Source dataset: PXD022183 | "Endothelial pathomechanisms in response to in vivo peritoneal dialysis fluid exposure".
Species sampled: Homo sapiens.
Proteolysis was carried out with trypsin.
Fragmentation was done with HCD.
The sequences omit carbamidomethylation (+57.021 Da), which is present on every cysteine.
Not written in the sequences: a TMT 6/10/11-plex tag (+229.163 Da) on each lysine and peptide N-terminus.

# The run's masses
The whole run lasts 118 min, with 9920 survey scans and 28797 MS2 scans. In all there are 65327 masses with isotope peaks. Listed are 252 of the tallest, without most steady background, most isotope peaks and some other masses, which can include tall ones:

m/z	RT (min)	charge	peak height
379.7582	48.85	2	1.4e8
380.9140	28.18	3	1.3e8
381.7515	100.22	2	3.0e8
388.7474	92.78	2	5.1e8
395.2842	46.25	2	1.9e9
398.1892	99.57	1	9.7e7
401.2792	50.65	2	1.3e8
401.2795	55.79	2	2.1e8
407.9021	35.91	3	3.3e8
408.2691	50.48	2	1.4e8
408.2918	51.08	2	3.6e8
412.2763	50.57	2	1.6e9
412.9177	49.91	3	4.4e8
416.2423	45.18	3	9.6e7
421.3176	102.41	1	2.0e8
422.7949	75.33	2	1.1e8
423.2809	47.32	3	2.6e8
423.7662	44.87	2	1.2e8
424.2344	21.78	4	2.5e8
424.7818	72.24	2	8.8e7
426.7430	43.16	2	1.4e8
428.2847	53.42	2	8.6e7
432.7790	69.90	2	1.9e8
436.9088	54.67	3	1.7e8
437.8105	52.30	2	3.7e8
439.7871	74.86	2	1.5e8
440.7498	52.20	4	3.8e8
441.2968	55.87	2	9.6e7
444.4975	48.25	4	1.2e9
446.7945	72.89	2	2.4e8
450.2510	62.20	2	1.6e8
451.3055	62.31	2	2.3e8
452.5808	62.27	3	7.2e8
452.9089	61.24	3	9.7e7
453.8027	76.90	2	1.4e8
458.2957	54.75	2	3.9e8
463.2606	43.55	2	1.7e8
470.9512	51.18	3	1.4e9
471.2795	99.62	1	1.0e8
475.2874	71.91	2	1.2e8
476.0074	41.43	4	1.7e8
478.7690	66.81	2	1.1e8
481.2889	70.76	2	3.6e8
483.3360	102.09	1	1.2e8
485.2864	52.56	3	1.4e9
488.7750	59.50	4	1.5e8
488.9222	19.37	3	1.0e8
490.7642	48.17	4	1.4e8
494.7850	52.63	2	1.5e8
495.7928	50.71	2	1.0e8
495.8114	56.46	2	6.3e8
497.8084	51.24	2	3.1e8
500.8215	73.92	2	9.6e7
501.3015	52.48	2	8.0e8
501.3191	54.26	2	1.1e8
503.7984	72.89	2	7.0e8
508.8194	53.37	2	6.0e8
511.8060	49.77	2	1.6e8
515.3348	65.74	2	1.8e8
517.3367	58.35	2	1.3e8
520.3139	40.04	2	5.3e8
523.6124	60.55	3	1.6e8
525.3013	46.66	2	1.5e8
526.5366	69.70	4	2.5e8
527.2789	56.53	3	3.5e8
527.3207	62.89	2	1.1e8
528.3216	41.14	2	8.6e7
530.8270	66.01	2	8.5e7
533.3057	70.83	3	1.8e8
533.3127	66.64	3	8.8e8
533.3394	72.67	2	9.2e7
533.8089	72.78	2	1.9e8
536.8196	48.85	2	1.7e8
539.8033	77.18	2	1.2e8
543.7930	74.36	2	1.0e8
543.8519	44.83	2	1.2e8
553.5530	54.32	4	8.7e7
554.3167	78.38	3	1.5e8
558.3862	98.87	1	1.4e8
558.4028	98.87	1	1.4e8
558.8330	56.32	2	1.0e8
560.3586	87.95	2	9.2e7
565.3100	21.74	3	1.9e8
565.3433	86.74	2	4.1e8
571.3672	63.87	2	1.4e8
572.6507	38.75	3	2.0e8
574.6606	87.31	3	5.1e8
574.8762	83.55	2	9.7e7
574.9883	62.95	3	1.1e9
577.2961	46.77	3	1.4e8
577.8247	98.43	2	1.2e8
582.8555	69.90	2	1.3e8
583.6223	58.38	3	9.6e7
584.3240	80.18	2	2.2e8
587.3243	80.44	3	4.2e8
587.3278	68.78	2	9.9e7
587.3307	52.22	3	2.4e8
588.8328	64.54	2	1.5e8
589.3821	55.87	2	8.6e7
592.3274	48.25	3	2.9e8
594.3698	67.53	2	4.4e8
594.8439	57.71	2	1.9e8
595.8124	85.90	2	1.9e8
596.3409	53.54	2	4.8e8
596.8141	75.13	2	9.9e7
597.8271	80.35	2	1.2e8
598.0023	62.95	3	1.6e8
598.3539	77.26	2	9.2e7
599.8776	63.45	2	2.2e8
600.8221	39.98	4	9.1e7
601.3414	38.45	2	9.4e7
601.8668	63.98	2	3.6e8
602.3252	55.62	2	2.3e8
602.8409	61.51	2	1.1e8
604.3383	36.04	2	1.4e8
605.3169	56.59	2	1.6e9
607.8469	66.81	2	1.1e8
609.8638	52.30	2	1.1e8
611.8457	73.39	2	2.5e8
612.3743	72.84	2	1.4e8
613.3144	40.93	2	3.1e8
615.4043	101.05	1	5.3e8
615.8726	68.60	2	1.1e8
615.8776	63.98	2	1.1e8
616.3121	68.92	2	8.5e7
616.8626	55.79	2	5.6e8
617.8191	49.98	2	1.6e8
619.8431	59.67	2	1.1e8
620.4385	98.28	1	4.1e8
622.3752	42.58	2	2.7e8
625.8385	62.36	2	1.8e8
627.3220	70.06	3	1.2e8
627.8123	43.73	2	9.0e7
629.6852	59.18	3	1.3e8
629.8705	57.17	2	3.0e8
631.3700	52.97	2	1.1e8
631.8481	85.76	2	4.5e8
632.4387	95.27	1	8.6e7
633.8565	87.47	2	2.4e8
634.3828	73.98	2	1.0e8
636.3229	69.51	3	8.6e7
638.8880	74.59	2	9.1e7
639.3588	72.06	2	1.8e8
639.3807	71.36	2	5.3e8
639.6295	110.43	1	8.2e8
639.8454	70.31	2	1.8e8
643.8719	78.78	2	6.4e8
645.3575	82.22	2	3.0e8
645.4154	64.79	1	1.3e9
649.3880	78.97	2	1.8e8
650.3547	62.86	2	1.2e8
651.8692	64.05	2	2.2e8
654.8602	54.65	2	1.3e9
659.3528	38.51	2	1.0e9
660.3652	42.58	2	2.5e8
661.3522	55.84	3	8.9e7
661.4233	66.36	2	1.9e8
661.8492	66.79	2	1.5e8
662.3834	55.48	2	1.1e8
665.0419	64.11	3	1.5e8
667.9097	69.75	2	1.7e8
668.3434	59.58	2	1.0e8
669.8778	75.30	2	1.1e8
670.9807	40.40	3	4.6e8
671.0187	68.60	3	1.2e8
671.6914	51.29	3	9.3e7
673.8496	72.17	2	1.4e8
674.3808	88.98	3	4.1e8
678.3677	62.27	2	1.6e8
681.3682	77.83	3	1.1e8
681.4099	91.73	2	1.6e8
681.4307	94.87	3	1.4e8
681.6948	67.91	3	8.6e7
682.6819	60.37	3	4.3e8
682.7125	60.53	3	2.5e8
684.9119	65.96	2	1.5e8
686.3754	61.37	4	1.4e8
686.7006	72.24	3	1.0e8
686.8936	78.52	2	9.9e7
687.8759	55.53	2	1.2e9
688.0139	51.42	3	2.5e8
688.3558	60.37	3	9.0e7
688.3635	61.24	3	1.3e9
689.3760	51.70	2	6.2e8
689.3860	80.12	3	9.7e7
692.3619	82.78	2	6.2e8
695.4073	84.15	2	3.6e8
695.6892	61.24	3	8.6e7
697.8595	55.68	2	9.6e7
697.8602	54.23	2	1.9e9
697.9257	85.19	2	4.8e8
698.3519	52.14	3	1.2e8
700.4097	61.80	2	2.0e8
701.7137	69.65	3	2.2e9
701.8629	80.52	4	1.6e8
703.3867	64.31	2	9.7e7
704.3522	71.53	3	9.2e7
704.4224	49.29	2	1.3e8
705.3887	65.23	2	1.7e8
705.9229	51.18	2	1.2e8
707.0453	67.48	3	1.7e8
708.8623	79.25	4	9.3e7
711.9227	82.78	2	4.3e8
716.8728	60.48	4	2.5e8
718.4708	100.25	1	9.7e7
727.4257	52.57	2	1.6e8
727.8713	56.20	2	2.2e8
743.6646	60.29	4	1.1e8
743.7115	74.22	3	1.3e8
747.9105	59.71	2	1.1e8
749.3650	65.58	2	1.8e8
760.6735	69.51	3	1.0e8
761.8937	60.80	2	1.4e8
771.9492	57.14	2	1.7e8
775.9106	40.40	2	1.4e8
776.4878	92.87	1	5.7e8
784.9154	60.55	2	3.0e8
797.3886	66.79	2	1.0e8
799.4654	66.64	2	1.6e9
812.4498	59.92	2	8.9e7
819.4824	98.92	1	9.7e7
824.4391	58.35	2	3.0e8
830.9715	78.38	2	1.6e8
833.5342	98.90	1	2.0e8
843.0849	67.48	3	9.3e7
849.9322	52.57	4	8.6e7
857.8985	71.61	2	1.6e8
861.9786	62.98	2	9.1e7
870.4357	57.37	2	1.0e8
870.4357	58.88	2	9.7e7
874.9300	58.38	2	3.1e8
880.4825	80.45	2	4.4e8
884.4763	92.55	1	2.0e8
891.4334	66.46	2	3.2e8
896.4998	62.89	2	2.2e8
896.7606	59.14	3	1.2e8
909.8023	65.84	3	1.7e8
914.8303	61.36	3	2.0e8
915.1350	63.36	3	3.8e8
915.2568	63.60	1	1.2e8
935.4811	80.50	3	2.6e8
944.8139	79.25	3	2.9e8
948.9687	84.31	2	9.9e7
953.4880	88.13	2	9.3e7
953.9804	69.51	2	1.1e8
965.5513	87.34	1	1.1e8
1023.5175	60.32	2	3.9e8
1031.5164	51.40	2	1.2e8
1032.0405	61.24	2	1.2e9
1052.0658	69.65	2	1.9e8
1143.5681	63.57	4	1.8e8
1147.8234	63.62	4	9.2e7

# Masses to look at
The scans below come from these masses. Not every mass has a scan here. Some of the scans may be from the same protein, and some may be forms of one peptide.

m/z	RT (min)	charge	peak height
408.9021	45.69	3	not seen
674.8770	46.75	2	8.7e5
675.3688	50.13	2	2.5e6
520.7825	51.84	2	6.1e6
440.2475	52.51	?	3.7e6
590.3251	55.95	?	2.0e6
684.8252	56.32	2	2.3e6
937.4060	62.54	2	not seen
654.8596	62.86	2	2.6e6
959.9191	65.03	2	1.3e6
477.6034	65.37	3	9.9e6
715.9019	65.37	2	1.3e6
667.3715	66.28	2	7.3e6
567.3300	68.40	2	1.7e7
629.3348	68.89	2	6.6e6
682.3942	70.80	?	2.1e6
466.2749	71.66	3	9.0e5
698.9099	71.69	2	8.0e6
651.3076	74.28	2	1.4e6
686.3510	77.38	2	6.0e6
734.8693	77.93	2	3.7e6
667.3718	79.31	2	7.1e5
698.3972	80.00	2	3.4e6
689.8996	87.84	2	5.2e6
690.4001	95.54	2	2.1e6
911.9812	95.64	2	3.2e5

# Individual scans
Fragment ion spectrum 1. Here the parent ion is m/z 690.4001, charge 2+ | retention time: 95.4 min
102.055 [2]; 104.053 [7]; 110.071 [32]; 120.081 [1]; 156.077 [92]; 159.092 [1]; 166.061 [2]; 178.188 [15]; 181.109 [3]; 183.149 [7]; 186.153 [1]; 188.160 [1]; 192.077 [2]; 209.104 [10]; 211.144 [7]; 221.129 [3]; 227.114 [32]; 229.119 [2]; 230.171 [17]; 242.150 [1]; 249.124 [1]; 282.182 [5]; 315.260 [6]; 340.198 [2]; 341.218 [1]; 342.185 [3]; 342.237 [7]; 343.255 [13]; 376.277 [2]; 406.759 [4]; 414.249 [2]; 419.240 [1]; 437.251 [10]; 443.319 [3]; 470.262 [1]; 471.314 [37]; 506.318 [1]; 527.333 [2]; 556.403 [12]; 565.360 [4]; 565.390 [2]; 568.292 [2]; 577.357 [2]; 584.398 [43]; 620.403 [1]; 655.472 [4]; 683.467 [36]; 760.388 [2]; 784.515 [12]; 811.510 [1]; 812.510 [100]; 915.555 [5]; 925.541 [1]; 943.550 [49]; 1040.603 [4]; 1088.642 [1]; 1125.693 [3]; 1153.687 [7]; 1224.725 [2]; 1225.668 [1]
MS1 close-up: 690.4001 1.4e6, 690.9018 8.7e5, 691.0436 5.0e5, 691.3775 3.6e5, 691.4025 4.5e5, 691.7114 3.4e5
Ion assignments:
- 102.055: immonium E
- 104.053: immonium M
- 110.071: immonium H
- 156.077: y1
- 183.149: internal-PL-CO
- 209.104: y2-H2O
- 211.144: internal-PL
- 227.114: y2
- 229.119: internal-VE
- 230.171: cleaved tag
- 242.150: internal-QI
- 282.182: internal-PLA
- 315.260: a1
- 340.198: y3
- 341.218: internal-QIV
- 342.185: internal-MPL
- 343.255: b1
- 419.240: y4-H2O
- 437.251: y4
- 443.319: a2
- 470.262: internal-QIVE
- 471.314: b2
- 556.403: a3
- 568.292: y5
- 584.398: b3
- 655.472: a4
- 683.467: b4
- 784.515: a5
- 812.510: b5
- 915.555: a6
- 925.541: b6-H2O
- 943.550: b6
- 1040.603: b7
- 1125.693: a8
- 1153.687: b8
- 1224.725: b9
Hits:
1. LQIVEMPLAH (confidence 99%)
Source protein: Serpin H1 (SERPINH1, P50454)

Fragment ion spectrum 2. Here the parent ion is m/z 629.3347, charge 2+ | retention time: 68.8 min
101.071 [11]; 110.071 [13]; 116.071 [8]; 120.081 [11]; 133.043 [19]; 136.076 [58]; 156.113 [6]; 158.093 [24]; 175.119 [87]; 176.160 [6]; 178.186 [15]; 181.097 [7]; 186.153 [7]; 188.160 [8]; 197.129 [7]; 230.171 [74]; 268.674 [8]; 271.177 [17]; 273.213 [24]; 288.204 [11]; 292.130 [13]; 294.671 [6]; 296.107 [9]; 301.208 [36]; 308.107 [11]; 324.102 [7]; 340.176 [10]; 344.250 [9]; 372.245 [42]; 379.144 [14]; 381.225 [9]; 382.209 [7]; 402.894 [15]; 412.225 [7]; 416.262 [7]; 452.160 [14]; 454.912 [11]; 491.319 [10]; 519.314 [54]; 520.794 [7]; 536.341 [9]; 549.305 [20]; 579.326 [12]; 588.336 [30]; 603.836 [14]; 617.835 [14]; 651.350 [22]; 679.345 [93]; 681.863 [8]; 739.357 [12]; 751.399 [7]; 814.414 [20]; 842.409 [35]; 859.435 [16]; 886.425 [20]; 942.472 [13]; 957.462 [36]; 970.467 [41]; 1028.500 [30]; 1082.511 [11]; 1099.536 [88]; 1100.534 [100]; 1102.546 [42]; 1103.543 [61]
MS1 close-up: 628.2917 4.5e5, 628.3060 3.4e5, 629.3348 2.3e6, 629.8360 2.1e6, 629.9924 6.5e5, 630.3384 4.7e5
Ion assignments:
- 101.071: immonium Q
- 120.081: immonium F
- 133.043: immonium C(cam)
- 136.076: immonium Y
- 158.093: y1-NH3
- 175.119: y1
- 230.171: cleaved tag
- 271.177: y2-NH3
- 273.213: a1
- 288.204: y2
- 292.130: internal-YQ
- 296.107: internal-CY-CO
- 301.208: b1
- 308.107: internal-FC
- 324.102: internal-CY
- 344.250: a2
- 372.245: b2
- 379.144: internal-AFC
- 416.262: y3
- 452.160: internal-CYQ
- 491.319: a3
- 519.314: b3
- 579.326: y4
- 651.350: a4
- 679.345: b4
- 739.357: y5
- 814.414: a5
- 842.409: b5
- 886.425: y6
- 942.472: a6
- 957.462: y7
- 970.467: b6
Hits:
1. AAFCYQIR (confidence 99%)
Source protein: Hepatocyte growth factor-like protein (MST1, P26927)

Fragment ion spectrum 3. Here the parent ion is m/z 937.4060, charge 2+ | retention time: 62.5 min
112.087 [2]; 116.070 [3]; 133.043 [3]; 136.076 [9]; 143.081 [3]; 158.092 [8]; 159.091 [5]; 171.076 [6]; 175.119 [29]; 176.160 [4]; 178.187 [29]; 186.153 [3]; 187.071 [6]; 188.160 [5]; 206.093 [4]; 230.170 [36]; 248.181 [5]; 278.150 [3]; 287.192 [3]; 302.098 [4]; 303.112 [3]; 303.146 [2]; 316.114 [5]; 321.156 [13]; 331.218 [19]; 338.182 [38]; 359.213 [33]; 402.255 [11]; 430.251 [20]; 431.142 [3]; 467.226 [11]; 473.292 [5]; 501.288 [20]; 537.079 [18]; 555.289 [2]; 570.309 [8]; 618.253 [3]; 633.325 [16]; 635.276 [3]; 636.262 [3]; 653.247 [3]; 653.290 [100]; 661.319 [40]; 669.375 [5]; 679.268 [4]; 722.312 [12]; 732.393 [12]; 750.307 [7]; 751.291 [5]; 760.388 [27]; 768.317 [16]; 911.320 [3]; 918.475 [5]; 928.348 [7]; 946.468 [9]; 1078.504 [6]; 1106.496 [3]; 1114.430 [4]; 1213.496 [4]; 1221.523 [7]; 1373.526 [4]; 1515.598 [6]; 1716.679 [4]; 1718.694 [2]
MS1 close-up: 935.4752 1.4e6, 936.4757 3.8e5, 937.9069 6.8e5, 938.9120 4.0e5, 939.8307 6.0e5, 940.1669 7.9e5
Ion assignments:
- 112.087: immonium R-NH3
- 133.043: immonium C(cam)
- 136.076: immonium Y
- 143.081: internal-AA
- 158.092: y1-NH3
- 159.091: immonium W
- 175.119: y1
- 187.071: internal-GE
- 230.170: cleaved tag
- 302.098: internal-N(deam)GE
- 303.112: internal-AAC
- 316.114: internal-GEE
- 321.156: y2-NH3
- 331.218: a1
- 338.182: y2
- 359.213: b1
- 402.255: a2
- 430.251: b2
- 431.142: internal-N(deam)GEE
- 467.226: y3
- 473.292: a3
- 501.288: b3
- 633.325: a4
- 635.276: y5-H2O
- 636.262: y5-NH3
- 653.290: y5
- 661.319: b4
- 732.393: a5
- 750.307: y6-H2O
- 751.291: y6-NH3
- 760.388: b5
- 768.317: y6
- 911.320: y7-NH3
- 918.475: a6
- 928.348: y7
- 946.468: b6
- 1078.504: a7
- 1106.496: b7
- 1114.430: y8
- 1213.496: y9
- 1221.523: b8
- 1373.526: y10
- 1515.598: y12
Hits:
1. EAACVWCN(deam)GEEYR (confidence 99%)
Source protein: Hepatocyte growth factor-like protein (MST1, P26927)

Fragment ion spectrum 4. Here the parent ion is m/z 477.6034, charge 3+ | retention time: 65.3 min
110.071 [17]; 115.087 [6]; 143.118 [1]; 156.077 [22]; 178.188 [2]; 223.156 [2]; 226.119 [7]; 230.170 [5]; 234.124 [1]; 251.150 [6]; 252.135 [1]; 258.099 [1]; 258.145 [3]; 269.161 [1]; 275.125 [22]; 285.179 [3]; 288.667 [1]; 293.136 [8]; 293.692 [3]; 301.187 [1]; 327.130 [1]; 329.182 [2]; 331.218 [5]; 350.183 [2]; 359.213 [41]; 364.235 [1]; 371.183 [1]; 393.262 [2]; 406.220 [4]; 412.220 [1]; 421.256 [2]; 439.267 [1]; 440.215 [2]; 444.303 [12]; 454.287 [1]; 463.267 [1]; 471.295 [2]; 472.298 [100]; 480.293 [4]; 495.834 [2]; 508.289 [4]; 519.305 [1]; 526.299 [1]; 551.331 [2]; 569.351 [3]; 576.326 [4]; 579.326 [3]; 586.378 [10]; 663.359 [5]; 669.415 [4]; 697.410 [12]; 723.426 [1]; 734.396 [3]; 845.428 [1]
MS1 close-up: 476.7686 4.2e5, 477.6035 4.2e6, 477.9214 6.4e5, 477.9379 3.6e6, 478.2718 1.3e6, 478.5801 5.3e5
Ion assignments:
- 110.071: immonium H
- 156.077: y1
- 223.156: internal-LH-CO
- 226.119: internal-PQ
- 230.170: cleaved tag
- 251.150: internal-LH
- 258.145: internal-SGL
- 275.125: y2-H2O
- 288.667: y5^2
- 293.136: y2
- 329.182: internal-ASGL
- 331.218: a1
- 359.213: b1
- 364.235: internal-LLH
- 406.220: y3
- 421.256: internal-GLLH
- 444.303: a2
- 454.287: b2-H2O
- 472.298: b2
- 519.305: y4
- 569.351: b3
- 576.326: y5
- 663.359: y6
- 669.415: a4
- 697.410: b4
- 734.396: y7
- 845.428: y8-NH3
Hits:
1. ELPQASGLLHH (confidence 99%)
Source protein: Amine oxidase [copper-containing] 3 (AOC3, Q16853)

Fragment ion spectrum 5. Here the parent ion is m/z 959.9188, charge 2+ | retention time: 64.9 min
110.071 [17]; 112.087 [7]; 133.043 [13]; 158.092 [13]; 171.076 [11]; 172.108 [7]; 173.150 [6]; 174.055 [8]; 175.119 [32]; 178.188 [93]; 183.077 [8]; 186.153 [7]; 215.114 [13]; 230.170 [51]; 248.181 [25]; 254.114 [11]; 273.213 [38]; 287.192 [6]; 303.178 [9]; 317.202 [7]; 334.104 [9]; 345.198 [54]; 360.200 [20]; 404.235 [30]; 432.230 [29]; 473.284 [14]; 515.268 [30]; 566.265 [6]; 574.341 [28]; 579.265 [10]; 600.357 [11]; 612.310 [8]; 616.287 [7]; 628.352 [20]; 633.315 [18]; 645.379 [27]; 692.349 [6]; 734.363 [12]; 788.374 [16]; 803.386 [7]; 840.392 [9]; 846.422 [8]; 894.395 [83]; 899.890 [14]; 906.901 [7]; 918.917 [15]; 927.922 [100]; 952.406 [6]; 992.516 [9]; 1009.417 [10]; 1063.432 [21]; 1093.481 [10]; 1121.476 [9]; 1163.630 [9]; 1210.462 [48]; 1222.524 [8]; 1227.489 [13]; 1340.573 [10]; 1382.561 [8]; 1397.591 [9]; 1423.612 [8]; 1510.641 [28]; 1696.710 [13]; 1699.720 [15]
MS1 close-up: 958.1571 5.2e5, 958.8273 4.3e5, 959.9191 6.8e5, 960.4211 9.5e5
Ion assignments:
- 112.087: immonium R-NH3
- 133.043: immonium C(cam)
- 158.092: y1-NH3
- 175.119: y1
- 215.114: y2-NH3
- 230.170: cleaved tag
- 303.178: y3
- 317.202: a1
- 345.198: b1
- 360.200: y4
- 404.235: a2
- 432.230: b2
- 473.284: y5
- 515.268: b3-CH4SO
- 579.265: b3
- 616.287: y6-NH3
- 628.352: b4-CH4SO
- 633.315: y6
- 692.349: b4
- 734.363: y7
- 846.422: b5-CH4SO
- 894.395: y8
- 927.922: precursor-CH4SO^2
- 1009.417: y9
- 1121.476: b7-CH4SO
- 1210.462: y10-NH3
- 1222.524: b8-CH4SO
- 1227.489: y10
- 1340.573: y11
- 1382.561: b9-CH4SO
- 1423.612: y12-CH4SO
- 1510.641: y13-CH4SO
Hits:
1. DSM(ox)IW(diox)DCTCIGAGR (confidence 90%)
Source protein: Fibronectin (FN1, P02751)

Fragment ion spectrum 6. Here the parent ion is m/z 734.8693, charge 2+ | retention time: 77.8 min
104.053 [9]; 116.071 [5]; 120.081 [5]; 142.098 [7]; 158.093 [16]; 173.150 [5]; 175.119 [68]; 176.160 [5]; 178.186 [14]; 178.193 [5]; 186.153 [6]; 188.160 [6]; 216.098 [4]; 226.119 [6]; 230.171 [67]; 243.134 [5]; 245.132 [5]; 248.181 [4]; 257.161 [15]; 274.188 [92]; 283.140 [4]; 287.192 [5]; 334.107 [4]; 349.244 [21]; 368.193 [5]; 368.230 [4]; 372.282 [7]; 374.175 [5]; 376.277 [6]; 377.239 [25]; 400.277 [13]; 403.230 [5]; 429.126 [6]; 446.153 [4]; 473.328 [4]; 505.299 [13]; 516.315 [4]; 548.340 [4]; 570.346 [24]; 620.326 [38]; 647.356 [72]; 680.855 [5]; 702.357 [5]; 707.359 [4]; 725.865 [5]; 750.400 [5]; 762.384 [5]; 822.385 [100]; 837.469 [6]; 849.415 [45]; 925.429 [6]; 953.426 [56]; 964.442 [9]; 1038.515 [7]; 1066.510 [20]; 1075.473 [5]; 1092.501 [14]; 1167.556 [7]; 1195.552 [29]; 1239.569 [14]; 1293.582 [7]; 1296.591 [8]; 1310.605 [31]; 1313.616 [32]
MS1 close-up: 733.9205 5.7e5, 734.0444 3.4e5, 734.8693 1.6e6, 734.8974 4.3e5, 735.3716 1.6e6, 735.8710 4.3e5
Ion assignments:
- 104.053: immonium M
- 120.081: immonium F
- 158.093: y1-NH3
- 175.119: y1
- 230.171: cleaved tag
- 243.134: internal-LE
- 245.132: internal-ML
- 257.161: y2-NH3
- 274.188: y2
- 334.107: internal-SDM
- 349.244: a1
- 374.175: internal-MLE
- 377.239: b1
- 403.230: y3
- 446.153: internal-QDSD
- 505.299: b2
- 516.315: y4
- 620.326: b3
- 647.356: y5
- 707.359: b4
- 725.865: precursor-H2O^2
- 762.384: y6
- 822.385: b5
- 849.415: y7
- 925.429: a6
- 953.426: b6
- 964.442: y8
- 1038.515: a7
- 1066.510: b7
- 1075.473: y9-NH3
- 1092.501: y9
- 1167.556: a8
- 1195.552: b8
Hits:
1. FQDSDMLEVR (confidence 99%)
Source protein: Dihydroorotate dehydrogenase (quinone), mitochondrial (DHODH, Q02127)

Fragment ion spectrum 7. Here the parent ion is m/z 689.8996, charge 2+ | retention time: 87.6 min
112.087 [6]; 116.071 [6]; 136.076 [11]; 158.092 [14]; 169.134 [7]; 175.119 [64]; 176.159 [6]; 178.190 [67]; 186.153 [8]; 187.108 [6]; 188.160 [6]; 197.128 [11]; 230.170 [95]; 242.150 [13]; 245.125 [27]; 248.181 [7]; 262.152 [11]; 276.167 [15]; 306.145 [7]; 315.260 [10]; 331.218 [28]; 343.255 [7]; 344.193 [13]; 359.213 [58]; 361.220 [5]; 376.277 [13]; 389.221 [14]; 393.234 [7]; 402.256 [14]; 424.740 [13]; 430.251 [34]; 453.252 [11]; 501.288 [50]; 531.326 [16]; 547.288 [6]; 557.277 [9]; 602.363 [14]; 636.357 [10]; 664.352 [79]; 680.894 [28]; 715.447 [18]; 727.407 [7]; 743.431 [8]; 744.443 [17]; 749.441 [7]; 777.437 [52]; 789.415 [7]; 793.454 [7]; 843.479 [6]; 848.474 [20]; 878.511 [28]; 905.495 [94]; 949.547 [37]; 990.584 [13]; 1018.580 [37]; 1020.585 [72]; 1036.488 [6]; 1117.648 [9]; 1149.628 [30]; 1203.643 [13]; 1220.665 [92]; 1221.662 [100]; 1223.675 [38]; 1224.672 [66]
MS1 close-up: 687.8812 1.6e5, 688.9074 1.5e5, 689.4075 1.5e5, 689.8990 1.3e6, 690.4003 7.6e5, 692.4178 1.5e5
Ion assignments:
- 112.087: immonium R-NH3
- 136.076: immonium Y
- 158.092: y1-NH3
- 175.119: y1
- 187.108: internal-VS
- 230.170: cleaved tag
- 242.150: internal-LAG
- 245.125: y2-NH3
- 262.152: y2
- 306.145: internal-AAY
- 331.218: a1
- 344.193: y3-NH3
- 359.213: b1
- 361.220: y3
- 402.256: a2
- 430.251: b2
- 501.288: b3
- 531.326: y5
- 602.363: y6
- 636.357: a4
- 664.352: b4
- 680.894: precursor-H2O^2
- 715.447: y7
- 749.441: a5
- 777.437: b5
- 848.474: b6
- 878.511: y8
- 905.495: b7
- 949.547: y9
- 990.584: a8
- 1018.580: b8
- 1020.585: y10
- 1117.648: b9
Hits:
1. EAAYLAGLVSR (confidence 99%)
Source protein: Heat shock 70 kDa protein 12B (HSPA12B, Q96MM6)

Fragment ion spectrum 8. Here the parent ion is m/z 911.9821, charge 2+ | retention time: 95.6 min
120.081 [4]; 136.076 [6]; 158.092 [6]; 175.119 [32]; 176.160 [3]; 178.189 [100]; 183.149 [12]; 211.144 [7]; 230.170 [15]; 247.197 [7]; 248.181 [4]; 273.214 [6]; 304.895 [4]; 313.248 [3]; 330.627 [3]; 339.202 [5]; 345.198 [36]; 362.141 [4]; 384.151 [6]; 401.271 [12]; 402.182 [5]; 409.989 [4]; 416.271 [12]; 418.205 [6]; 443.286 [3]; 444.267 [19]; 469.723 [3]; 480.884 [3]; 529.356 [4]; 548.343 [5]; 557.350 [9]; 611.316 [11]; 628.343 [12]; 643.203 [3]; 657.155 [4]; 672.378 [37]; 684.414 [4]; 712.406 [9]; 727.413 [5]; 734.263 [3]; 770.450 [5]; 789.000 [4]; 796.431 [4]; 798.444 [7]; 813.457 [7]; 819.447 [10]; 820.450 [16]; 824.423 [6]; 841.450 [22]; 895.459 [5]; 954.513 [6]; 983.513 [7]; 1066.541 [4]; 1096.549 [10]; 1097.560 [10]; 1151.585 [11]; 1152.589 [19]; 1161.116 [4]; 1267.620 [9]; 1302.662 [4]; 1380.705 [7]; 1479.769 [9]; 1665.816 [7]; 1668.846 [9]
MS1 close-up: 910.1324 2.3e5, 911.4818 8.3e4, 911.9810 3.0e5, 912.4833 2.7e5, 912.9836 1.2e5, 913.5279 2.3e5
Ion assignments:
- 120.081: immonium F
- 136.076: immonium Y
- 158.092: y1-NH3
- 175.119: y1
- 183.149: internal-PI-CO
- 211.144: internal-PI
- 230.170: cleaved tag
- 339.202: internal-PIQ
- 345.198: b1
- 416.271: a2
- 418.205: y3
- 444.267: b2
- 529.356: a3
- 557.350: b3
- 611.316: y5-NH3
- 628.343: y5
- 672.378: b4
- 727.413: y6
- 819.447: b5
- 824.423: y7-NH3
- 841.450: y7
- 1096.549: b7
- 1097.560: b7 iso1
- 1151.585: y9
Hits:
1. DVLDFYNVPIQDR (confidence 99%)
Source protein: Large ribosomal subunit protein mL50 (MRPL50, Q8N5N7)

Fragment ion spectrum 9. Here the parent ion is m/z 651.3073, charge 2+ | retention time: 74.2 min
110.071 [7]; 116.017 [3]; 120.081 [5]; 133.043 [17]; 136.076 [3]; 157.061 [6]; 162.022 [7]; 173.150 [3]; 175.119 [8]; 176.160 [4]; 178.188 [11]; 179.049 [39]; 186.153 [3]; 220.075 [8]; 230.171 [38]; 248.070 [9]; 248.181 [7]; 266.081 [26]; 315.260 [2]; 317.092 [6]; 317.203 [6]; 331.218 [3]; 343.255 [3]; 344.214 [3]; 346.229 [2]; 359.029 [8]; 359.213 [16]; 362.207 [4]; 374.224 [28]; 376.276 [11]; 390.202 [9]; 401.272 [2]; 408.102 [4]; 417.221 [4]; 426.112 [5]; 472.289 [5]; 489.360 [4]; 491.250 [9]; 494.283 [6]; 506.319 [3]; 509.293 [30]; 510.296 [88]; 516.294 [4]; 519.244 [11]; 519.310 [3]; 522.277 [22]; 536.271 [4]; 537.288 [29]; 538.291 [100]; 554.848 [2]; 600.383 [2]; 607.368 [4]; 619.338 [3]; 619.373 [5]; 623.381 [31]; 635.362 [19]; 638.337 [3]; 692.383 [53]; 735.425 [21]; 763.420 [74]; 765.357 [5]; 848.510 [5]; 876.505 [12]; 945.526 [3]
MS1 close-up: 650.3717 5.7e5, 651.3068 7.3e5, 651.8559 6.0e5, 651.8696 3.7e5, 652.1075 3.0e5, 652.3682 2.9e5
Ion assignments:
- 133.043: immonium C(cam)
- 136.076: immonium Y
- 179.049: y1
- 230.171: cleaved tag
- 248.070: y2-H2O
- 266.081: y2
- 331.218: a1
- 359.213: b1
- 408.102: y3-H2O
- 426.112: y3
- 494.283: a2
- 522.277: b2
- 607.368: a3
- 635.362: b3
- 692.383: b4
- 735.425: a5
- 763.420: b5
- 848.510: a6
- 876.505: b6
Hits:
1. EYLGAICSC (confidence 99%)
Source protein: Fibronectin (FN1, P02751)

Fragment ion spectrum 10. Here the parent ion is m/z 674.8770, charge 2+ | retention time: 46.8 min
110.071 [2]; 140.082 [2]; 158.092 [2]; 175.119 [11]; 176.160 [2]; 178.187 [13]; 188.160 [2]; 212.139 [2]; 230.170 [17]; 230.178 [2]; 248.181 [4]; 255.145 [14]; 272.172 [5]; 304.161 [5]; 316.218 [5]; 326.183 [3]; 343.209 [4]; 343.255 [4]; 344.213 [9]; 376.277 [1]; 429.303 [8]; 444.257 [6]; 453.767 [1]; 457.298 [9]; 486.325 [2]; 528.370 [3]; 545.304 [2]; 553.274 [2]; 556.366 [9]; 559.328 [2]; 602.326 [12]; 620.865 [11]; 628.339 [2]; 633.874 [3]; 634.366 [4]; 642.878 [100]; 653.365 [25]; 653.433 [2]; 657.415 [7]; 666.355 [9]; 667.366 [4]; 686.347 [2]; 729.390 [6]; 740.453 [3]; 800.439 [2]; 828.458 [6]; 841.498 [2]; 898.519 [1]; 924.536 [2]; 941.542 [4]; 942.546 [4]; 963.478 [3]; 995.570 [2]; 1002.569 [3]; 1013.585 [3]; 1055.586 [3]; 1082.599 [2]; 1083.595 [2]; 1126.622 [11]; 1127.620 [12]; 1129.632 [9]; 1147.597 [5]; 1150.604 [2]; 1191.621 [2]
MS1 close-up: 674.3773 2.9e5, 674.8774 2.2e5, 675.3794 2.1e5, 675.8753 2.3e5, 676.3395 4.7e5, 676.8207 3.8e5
Ion assignments:
- 158.092: y1-NH3
- 175.119: y1
- 230.170: cleaved tag
- 255.145: y2-NH3
- 272.172: y2
- 316.218: a1
- 326.183: y3-NH3
- 343.209: y3
- 344.213: b1
- 429.303: a2
- 444.257: y4
- 457.298: b2
- 528.370: a3
- 545.304: y5
- 556.366: b3
- 628.339: y6-CH4SO
- 642.878: precursor-CH4SO^2
- 657.415: b4
- 729.390: y7-CH4SO
- 740.453: b5-CH4SO
- 828.458: y8-CH4SO
- 841.498: b6-CH4SO
- 941.542: y9-CH4SO
- 942.546: b7-CH4SO
- 1013.585: b8-CH4SO
Hits:
1. NLVTM(ox)TTAPR (confidence 99%)
Source protein: Amine oxidase [copper-containing] 3 (AOC3, Q16853)

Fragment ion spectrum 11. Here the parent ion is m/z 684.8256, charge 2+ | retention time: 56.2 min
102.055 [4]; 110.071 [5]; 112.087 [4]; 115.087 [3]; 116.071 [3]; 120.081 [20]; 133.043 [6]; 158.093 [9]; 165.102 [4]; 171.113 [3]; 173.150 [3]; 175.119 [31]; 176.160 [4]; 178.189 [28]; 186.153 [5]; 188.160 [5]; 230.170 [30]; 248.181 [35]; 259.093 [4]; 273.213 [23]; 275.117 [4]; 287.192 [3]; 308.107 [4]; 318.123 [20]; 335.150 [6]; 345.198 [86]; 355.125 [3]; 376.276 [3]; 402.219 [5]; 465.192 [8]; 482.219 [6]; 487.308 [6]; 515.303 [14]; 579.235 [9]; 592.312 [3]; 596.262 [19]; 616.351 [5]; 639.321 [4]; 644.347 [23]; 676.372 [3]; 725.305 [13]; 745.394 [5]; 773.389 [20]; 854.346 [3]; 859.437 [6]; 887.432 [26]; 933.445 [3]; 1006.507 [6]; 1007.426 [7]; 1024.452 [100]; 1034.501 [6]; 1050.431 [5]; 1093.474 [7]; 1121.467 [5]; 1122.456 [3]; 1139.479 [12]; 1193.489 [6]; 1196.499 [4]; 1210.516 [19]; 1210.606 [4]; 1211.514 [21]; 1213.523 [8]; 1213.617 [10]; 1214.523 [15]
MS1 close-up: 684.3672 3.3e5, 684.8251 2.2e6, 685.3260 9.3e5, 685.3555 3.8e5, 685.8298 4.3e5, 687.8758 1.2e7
Ion assignments:
- 102.055: immonium E
- 112.087: immonium R-NH3
- 120.081: immonium F
- 133.043: immonium C(cam)
- 158.093: y1-NH3
- 171.113: internal-GL
- 175.119: y1
- 230.170: cleaved tag
- 259.093: internal-EE
- 308.107: internal-FC
- 318.123: y2-NH3
- 335.150: y2
- 345.198: b1
- 402.219: b2
- 465.192: y3-NH3
- 482.219: y3
- 487.308: a3
- 515.303: b3
- 579.235: y4-NH3
- 596.262: y4
- 616.351: a4
- 644.347: b4
- 725.305: y5
- 745.394: a5
- 773.389: b5
- 854.346: y6
- 859.437: a6
- 887.432: b6
- 1006.507: a7
- 1007.426: y8-NH3
- 1024.452: y8
- 1034.501: b7
Hits:
1. N(deam)GLEENFCR (confidence 99%)
Source protein: Hepatocyte growth factor-like protein (MST1, P26927) (or a close relative)

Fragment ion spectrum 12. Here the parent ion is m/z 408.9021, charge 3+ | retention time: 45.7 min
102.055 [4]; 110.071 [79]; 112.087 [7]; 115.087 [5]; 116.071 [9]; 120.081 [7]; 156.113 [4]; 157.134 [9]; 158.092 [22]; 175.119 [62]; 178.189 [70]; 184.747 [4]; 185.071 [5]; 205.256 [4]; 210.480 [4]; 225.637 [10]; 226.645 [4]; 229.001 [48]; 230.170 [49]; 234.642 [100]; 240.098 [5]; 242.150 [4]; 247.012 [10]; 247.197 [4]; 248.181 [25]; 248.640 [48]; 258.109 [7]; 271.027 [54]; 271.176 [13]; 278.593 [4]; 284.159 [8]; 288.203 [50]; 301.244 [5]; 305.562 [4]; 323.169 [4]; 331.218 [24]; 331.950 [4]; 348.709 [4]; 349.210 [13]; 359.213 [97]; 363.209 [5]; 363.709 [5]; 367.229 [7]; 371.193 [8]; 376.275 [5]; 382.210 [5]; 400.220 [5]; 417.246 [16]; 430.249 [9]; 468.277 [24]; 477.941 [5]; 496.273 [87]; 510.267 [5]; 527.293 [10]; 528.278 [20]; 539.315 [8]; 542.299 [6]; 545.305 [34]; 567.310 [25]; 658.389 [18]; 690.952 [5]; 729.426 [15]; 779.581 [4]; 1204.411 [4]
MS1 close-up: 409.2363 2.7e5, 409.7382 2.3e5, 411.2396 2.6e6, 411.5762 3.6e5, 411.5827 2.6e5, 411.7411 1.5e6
Ion assignments:
- 102.055: immonium E
- 110.071: immonium H
- 112.087: immonium R-NH3
- 158.092: y1-NH3
- 175.119: y1
- 230.170: cleaved tag
- 240.098: internal-QE-H2O
- 242.150: internal-LQ
- 248.640: b2^2
- 258.109: internal-QE
- 271.176: y2-NH3
- 284.159: b3^2
- 288.203: y2
- 331.218: a1
- 359.213: b1
- 371.193: internal-LQE
- 400.220: y3-NH3
- 417.246: y3
- 468.277: a2
- 496.273: b2
- 527.293: y4-H2O
- 528.278: y4-NH3
- 539.315: a3
- 545.305: y4
- 567.310: b3
- 658.389: y5
- 729.426: y6
Hits:
1. EHALQELR (confidence 99%)
Source protein: Heat shock 70 kDa protein 12B (HSPA12B, Q96MM6)

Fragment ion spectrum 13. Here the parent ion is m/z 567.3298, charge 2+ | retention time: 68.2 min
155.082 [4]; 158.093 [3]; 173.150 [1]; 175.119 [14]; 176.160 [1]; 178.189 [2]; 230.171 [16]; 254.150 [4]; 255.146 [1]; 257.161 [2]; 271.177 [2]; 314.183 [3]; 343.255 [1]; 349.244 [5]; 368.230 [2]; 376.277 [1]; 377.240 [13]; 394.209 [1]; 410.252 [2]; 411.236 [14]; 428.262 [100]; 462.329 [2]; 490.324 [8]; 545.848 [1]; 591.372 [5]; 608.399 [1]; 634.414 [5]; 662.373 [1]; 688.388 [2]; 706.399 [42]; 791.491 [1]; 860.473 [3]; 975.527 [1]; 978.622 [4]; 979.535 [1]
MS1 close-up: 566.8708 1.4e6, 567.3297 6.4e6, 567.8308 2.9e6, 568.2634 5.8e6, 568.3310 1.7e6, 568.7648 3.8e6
Ion assignments:
- 155.082: internal-PG
- 158.093: y1-NH3
- 175.119: y1
- 230.171: cleaved tag
- 254.150: internal-PGV
- 257.161: y2-NH3
- 314.183: y3-NH3
- 349.244: a1
- 377.240: b1
- 410.252: y4-H2O
- 411.236: y4-NH3
- 428.262: y4
- 462.329: a2
- 490.324: b2
- 591.372: b3
- 688.388: b4-H2O
- 706.399: b4
- 860.473: b6
Hits:
1. FITDPGVR (confidence 99%)
Source protein: Heat shock 70 kDa protein 12B (HSPA12B, Q96MM6)

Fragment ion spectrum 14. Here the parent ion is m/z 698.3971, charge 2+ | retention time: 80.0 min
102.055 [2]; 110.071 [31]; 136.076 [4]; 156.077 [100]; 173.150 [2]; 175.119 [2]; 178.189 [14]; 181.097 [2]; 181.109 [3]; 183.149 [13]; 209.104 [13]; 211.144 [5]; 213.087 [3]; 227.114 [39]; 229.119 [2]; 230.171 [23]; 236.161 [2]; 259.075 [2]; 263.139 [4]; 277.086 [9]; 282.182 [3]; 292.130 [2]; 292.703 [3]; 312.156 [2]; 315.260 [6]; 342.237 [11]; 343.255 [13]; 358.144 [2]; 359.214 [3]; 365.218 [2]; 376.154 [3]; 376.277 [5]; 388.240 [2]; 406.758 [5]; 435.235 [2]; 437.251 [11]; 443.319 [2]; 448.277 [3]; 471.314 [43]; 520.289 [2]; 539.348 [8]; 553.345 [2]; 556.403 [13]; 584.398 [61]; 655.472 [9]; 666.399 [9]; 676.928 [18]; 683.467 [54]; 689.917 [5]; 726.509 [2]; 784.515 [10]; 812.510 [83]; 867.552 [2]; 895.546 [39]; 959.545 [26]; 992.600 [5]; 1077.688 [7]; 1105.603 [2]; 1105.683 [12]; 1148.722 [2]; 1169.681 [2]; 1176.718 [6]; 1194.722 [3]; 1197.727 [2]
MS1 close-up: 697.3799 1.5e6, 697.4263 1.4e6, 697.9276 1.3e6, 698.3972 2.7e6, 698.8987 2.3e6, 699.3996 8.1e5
Against scan 1, the neutral mass is about 15.99 Da heavier. Shared peaks include scan 1's b1, b2, b3, b4, b5, y1, y2 and y4. Shifted by that mass: scan 1's b6 to 959.545, b8 to 1169.681.
Ion assignments:
- 102.055: immonium E
- 110.071: immonium H
- 156.077: y1
- 183.149: internal-PL-CO
- 209.104: y2-H2O
- 211.144: internal-PL
- 227.114: y2
- 229.119: internal-VE
- 230.171: cleaved tag
- 259.075: internal-EM(ox)-H2O
- 277.086: internal-EM(ox)
- 282.182: internal-PLA
- 315.260: a1
- 343.255: b1
- 358.144: internal-VEM(ox)-H2O
- 376.154: internal-VEM(ox)
- 437.251: y4
- 443.319: a2
- 471.314: b2
- 520.289: y5-CH4SO
- 556.403: a3
- 584.398: b3
- 655.472: a4
- 666.399: precursor-CH4SO^2
- 683.467: b4
- 784.515: a5
- 812.510: b5
- 895.546: b6-CH4SO
- 959.545: b6
- 992.600: b7-CH4SO
- 1105.683: b8-CH4SO
- 1169.681: b8
- 1176.718: b9-CH4SO
Hits:
1. LQIVEM(ox)PLAH (confidence 99%)
Source protein: Serpin H1 (SERPINH1, P50454)

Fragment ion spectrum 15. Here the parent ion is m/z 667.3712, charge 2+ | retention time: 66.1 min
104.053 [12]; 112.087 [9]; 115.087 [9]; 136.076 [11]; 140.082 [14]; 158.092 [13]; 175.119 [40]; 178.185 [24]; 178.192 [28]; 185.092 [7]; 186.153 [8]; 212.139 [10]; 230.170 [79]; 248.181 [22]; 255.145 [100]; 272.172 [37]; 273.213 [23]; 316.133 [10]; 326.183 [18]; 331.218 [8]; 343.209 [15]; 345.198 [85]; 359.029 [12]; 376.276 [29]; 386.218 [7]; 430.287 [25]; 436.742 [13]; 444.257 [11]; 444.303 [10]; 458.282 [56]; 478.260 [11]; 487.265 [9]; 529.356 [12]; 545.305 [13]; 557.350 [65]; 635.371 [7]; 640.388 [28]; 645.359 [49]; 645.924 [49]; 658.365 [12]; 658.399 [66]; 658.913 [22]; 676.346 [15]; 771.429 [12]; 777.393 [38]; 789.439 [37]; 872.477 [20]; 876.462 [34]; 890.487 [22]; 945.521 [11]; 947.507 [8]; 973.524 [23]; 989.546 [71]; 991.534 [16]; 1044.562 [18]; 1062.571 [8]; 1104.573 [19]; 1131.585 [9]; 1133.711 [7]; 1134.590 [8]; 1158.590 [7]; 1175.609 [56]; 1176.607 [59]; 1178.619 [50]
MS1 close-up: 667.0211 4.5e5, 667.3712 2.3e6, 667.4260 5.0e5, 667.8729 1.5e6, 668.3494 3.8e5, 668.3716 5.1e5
Compared with scan 10, the neutral mass is about 15.01 Da lighter. The peaks in common include that scan's y1, y2, y3, y4 and y5.
Ion assignments:
- 104.053: immonium M
- 112.087: immonium R-NH3
- 158.092: y1-NH3
- 175.119: y1
- 230.170: cleaved tag
- 255.145: y2-NH3
- 272.172: y2
- 326.183: y3-NH3
- 343.209: y3
- 345.198: b1
- 430.287: a2
- 444.257: y4
- 458.282: b2
- 529.356: a3
- 545.305: y5
- 557.350: b3
- 640.388: b4-H2O
- 658.365: precursor-H2O^2
- 658.399: b4
- 676.346: y6
- 771.429: b5-H2O
- 777.393: y7
- 789.439: b5
- 872.477: b6-H2O
- 876.462: y8
- 890.487: b6
- 973.524: b7-H2O
- 989.546: y9
- 991.534: b7
- 1044.562: b8-H2O
- 1062.571: b8
Hits:
1. N(deam)LVTMTTAPR (confidence 99%)
Source protein: Amine oxidase [copper-containing] 3 (AOC3, Q16853)

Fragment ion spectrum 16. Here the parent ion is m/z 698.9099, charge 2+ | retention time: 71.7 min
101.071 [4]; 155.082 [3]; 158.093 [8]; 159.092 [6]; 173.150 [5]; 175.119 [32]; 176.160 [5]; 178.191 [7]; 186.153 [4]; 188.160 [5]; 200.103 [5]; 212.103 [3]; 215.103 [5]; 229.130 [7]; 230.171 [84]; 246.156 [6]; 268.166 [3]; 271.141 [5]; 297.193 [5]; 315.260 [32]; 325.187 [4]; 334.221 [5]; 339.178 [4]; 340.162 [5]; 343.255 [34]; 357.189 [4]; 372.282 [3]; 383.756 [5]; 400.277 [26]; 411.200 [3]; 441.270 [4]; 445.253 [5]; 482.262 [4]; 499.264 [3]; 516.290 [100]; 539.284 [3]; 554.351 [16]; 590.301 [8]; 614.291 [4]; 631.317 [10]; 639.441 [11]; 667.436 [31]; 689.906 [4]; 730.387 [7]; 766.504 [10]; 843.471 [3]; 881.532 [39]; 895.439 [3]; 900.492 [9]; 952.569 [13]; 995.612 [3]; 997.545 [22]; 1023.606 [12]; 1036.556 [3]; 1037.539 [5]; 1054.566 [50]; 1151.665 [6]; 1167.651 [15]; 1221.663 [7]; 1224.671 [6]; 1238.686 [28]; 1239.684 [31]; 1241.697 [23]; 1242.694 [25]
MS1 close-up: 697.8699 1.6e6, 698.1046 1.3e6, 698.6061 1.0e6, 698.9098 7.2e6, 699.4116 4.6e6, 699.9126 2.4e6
Ion assignments:
- 101.071: immonium Q
- 155.082: internal-GP
- 158.093: y1-NH3
- 175.119: y1
- 200.103: internal-AQ
- 212.103: internal-GPG
- 215.103: internal-VD
- 229.130: y2-NH3
- 230.171: cleaved tag
- 246.156: y2
- 268.166: internal-PGL
- 271.141: internal-AAQ
- 315.260: a1
- 325.187: internal-GPGL
- 343.255: b1
- 357.189: y3-NH3
- 372.282: a2
- 400.277: b2
- 445.253: y4
- 482.262: internal-PGLVD
- 499.264: y5-NH3
- 516.290: y5
- 554.351: b4
- 614.291: y6-NH3
- 631.317: y6
- 639.441: a5
- 667.436: b5
- 689.906: precursor-H2O^2
- 730.387: y7
- 766.504: b6
- 843.471: y8
- 881.532: b7
- 900.492: y9
- 952.569: b8
- 995.612: a9
- 997.545: y10
- 1023.606: b9
- 1036.556: y11-H2O
- 1037.539: y11-NH3
- 1054.566: y11
- 1151.665: b10
Hits:
1. LGPGLVDAAQAR (confidence 99%)
Source protein: Amine oxidase [copper-containing] 3 (AOC3, Q16853)

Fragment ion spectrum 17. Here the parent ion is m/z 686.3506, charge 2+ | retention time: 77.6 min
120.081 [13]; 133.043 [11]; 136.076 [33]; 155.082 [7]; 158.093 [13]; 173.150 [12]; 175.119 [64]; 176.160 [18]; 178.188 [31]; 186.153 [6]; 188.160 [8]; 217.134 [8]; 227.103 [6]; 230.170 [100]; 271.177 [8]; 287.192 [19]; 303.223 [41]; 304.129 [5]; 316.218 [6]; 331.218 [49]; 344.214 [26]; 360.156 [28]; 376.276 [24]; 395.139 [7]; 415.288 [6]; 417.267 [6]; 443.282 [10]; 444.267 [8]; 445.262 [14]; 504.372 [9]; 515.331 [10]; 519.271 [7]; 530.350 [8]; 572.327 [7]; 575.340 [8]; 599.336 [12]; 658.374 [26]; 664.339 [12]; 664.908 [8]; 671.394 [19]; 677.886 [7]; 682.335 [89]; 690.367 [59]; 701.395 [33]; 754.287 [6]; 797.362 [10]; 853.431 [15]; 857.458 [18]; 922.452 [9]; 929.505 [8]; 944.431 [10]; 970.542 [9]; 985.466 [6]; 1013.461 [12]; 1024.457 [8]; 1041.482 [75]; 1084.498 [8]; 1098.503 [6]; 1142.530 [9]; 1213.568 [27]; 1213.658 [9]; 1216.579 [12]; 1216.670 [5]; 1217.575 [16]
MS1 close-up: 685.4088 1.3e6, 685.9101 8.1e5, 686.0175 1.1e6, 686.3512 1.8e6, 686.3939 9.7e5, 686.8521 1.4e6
Ion assignments:
- 120.081: immonium F
- 133.043: immonium C(cam)
- 136.076: immonium Y
- 158.093: y1-NH3
- 175.119: y1
- 230.170: cleaved tag
- 271.177: y2-NH3
- 303.223: a1
- 331.218: b1
- 360.156: internal-PFD
- 395.139: internal-YCA
- 519.271: y4
- 575.340: b3
- 682.335: y5
- 690.367: b4
- 754.287: internal-PFDYCA
- 797.362: y6
- 853.431: b5
- 944.431: y7
- 985.466: a6
- 1013.461: b6
- 1024.457: y8-NH3
- 1041.482: y8
- 1084.498: b7
Hits:
1. TPFDYCALR (confidence 99%)
Source protein: Hepatocyte growth factor-like protein (MST1, P26927) (or a close relative)

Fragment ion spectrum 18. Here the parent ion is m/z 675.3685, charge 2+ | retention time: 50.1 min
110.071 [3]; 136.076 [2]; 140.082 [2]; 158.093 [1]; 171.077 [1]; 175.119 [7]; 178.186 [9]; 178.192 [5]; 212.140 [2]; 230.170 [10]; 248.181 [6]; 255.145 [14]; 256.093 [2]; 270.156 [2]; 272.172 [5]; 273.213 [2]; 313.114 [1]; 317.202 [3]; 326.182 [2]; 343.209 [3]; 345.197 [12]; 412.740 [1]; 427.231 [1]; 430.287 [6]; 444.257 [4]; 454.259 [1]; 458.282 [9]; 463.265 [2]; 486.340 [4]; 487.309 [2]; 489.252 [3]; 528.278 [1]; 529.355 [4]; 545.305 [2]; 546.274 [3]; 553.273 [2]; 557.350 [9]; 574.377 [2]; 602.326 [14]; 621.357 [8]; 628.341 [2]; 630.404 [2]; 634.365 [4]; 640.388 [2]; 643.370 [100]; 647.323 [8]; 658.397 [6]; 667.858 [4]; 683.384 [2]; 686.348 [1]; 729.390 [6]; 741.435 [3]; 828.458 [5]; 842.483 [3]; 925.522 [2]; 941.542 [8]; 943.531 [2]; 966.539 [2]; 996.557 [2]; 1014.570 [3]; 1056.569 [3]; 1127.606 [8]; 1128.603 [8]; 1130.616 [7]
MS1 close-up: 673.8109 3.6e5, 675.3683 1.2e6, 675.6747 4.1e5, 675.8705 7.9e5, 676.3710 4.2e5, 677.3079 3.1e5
Against scan 10, the neutral mass is about 0.98 Da heavier. Recurring here: scan 10's y1, y2, y3, y4 and y5. Moved by the same mass: scan 10's b1 to 345.197, b2 to 458.282, b3 to 557.350, b4 to 658.397.
Ion assignments:
- 158.093: y1-NH3
- 175.119: y1
- 230.170: cleaved tag
- 255.145: y2-NH3
- 272.172: y2
- 317.202: a1
- 326.182: y3-NH3
- 343.209: y3
- 345.197: b1
- 427.231: y4-NH3
- 430.287: a2
- 444.257: y4
- 458.282: b2
- 528.278: y5-NH3
- 529.355: a3
- 545.305: y5
- 557.350: b3
- 628.341: y6-CH4SO
- 630.404: a4
- 640.388: b4-H2O
- 643.370: precursor-CH4SO^2
- 658.397: b4
- 729.390: y7-CH4SO
- 741.435: b5-CH4SO
- 828.458: y8-CH4SO
- 842.483: b6-CH4SO
- 941.542: y9-CH4SO
- 943.531: b7-CH4SO
- 1014.570: b8-CH4SO
Hits:
1. N(deam)LVTM(ox)TTAPR (confidence 99%)
Source protein: Amine oxidase [copper-containing] 3 (AOC3, Q16853)

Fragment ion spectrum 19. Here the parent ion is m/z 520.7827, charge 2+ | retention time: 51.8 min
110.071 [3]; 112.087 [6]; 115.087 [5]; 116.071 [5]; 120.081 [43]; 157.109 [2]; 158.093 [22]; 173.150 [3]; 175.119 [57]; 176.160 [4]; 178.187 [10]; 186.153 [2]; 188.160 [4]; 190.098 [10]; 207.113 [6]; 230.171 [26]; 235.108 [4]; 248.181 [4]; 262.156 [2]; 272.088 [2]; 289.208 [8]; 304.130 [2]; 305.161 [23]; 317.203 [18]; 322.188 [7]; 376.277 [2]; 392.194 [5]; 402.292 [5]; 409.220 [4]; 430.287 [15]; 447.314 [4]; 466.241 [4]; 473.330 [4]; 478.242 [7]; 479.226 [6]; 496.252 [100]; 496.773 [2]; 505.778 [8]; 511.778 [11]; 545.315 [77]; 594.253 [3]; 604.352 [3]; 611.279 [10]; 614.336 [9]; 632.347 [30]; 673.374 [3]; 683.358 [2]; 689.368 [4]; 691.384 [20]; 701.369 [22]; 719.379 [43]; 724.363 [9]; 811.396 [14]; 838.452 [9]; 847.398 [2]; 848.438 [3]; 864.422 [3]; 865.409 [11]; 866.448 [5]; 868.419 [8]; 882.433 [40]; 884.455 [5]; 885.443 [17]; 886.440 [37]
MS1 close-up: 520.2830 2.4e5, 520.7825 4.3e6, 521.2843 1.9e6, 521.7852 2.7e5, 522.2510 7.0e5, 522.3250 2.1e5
Ion assignments:
- 112.087: immonium R-NH3
- 120.081: immonium F
- 157.109: y1-H2O
- 158.093: y1-NH3
- 175.119: y1
- 207.113: internal-SF-CO
- 230.171: cleaved tag
- 235.108: internal-SF
- 289.208: a1
- 305.161: y2-NH3
- 317.203: b1
- 322.188: y2
- 392.194: y3-NH3
- 402.292: a2
- 409.220: y3
- 430.287: b2
- 478.242: y4-H2O
- 479.226: y4-NH3
- 496.252: y4
- 511.778: precursor-H2O^2
- 545.315: b3
- 594.253: y5-NH3
- 604.352: a4
- 611.279: y5
- 614.336: b4-H2O
- 632.347: b4
- 691.384: a5
- 701.369: b5-H2O
- 719.379: b5
- 724.363: y6
- 838.452: a6
- 848.438: b6-H2O
- 866.448: b6
Hits:
1. SIDSSFR (confidence 99%)
Source protein: Heat shock 70 kDa protein 12B (HSPA12B, Q96MM6)

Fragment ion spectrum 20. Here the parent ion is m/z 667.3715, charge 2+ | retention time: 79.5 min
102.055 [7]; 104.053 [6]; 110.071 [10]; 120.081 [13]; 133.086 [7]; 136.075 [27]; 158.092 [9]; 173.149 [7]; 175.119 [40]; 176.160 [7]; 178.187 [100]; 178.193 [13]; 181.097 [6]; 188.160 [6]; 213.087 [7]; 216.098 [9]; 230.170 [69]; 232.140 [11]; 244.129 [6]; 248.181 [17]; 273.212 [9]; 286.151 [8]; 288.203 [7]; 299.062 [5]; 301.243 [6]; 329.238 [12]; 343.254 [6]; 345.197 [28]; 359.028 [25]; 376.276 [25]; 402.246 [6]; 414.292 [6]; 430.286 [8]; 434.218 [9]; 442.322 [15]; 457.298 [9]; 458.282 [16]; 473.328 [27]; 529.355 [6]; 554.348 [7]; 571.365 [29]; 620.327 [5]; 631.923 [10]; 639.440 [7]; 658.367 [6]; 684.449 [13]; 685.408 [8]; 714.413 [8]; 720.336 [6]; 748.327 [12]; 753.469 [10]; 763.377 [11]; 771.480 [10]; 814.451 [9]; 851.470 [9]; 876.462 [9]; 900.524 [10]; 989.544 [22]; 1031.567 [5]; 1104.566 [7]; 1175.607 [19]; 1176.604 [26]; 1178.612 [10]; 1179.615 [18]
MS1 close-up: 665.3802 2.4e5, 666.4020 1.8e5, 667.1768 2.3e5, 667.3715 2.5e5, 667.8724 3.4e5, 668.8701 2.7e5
Ion assignments:
- 102.055: immonium E
- 104.053: immonium M
- 158.092: y1-NH3
- 175.119: y1
- 230.170: cleaved tag
- 286.151: y2-NH3
- 345.197: b1
- 430.286: a2
- 434.218: y3
- 458.282: b2
- 571.365: b3
- 658.367: precursor-H2O^2
- 684.449: b4
- 753.469: b5-H2O
- 763.377: y6
- 771.480: b5
- 876.462: y7
- 900.524: b6
- 989.544: y8
- 1031.567: b7
Hits:
1. DLIISEMQR (confidence 99%)
Source protein: Rho guanine nucleotide exchange factor 11 (ARHGEF11, O15085)

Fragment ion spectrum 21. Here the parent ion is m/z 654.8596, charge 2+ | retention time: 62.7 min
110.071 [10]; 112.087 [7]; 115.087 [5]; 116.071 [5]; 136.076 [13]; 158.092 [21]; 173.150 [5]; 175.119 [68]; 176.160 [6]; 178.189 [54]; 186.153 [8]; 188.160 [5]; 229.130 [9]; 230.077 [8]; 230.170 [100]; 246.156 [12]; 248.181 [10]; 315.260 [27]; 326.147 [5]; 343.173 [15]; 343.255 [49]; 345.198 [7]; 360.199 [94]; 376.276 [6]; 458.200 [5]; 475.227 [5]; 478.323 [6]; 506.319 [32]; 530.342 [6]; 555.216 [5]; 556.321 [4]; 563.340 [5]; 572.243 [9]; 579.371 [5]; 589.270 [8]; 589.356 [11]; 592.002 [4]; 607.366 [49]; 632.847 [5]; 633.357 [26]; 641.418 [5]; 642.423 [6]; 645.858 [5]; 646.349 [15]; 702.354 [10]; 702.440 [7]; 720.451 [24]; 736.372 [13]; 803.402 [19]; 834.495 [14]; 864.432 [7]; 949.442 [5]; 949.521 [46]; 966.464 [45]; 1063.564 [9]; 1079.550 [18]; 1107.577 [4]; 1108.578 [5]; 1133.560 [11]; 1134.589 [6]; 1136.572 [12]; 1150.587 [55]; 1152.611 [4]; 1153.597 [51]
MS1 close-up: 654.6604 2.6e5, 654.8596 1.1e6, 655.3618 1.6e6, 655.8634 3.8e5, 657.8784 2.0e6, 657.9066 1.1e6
Ion assignments:
- 112.087: immonium R-NH3
- 136.076: immonium Y
- 158.092: y1-NH3
- 175.119: y1
- 229.130: y2-NH3
- 230.077: internal-ND
- 230.170: cleaved tag
- 246.156: y2
- 315.260: a1
- 343.173: y3-NH3
- 343.255: b1
- 360.199: y3
- 458.200: y4-NH3
- 475.227: y4
- 478.323: a2
- 506.319: b2
- 572.243: y5-NH3
- 579.371: a3
- 589.270: y5
- 589.356: b3-H2O
- 607.366: b3
- 645.858: precursor-H2O^2
- 646.349: precursor-NH3^2
- 702.354: y6
- 702.440: b4-H2O
- 720.451: b4
- 803.402: y7
- 834.495: b5
- 949.442: y8-NH3
- 949.521: b6
- 966.464: y8
- 1063.564: b7
Hits:
1. LYTLNDNAR (confidence 99%)
Source protein: Fibronectin (FN1, P02751)

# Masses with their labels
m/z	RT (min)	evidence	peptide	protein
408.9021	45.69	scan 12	EHALQELR	HSPA12B
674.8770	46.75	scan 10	NLVTM(ox)TTAPR	AOC3
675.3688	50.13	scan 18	N(deam)LVTM(ox)TTAPR	AOC3
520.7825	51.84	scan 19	SIDSSFR	HSPA12B
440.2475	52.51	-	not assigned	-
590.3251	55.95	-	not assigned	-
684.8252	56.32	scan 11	N(deam)GLEENFCR	MST1 (or a close relative)
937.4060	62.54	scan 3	EAACVWCN(deam)GEEYR	MST1
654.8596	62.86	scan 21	LYTLNDNAR	FN1
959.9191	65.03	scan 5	DSM(ox)IW(diox)DCTCIGAGR	FN1
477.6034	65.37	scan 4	ELPQASGLLHH	AOC3
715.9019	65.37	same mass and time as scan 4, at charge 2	ELPQASGLLHH	AOC3
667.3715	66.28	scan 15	N(deam)LVTMTTAPR	AOC3
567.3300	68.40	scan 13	FITDPGVR	HSPA12B
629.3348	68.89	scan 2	AAFCYQIR	MST1
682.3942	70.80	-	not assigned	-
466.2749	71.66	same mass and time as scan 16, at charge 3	LGPGLVDAAQAR	AOC3
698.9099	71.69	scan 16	LGPGLVDAAQAR	AOC3
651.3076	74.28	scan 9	EYLGAICSC	FN1
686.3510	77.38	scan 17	TPFDYCALR	MST1 (or a close relative)
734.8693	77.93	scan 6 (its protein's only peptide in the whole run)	FQDSDMLEVR	DHODH (rests on one peptide)
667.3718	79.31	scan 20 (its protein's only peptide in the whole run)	DLIISEMQR	ARHGEF11 (rests on one peptide)
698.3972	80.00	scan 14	LQIVEM(ox)PLAH	SERPINH1
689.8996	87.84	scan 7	EAAYLAGLVSR	HSPA12B
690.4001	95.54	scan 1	LQIVEMPLAH	SERPINH1
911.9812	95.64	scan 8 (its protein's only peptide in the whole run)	DVLDFYNVPIQDR	MRPL50 (rests on one peptide)

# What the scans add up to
- Scans 2, 3, 11 and 17: 4 peptides of Hepatocyte growth factor-like protein (MST1, P26927). These scans cover residues 150-158, 188-200, 352-359 and 438-446 of its 711 residues. 2 of the peptides could also come from a close relative.
- Scans 4, 10, 15, 16 and 18: 3 peptides of Amine oxidase [copper-containing] 3 (AOC3, Q16853). These scans cover residues 79-90, 187-197 and 207-216 of its 763 residues.
- Scans 5, 9 and 21: 3 peptides of Fibronectin (FN1, P02751). These scans cover residues 117-130, 1974-1982 and 2402-2410 of its 2477 residues.
- Scans 7, 12, 13 and 19: 4 peptides of Heat shock 70 kDa protein 12B (HSPA12B, Q96MM6). These scans cover residues 182-189, 221-231, 276-282 and 618-625 of its 686 residues.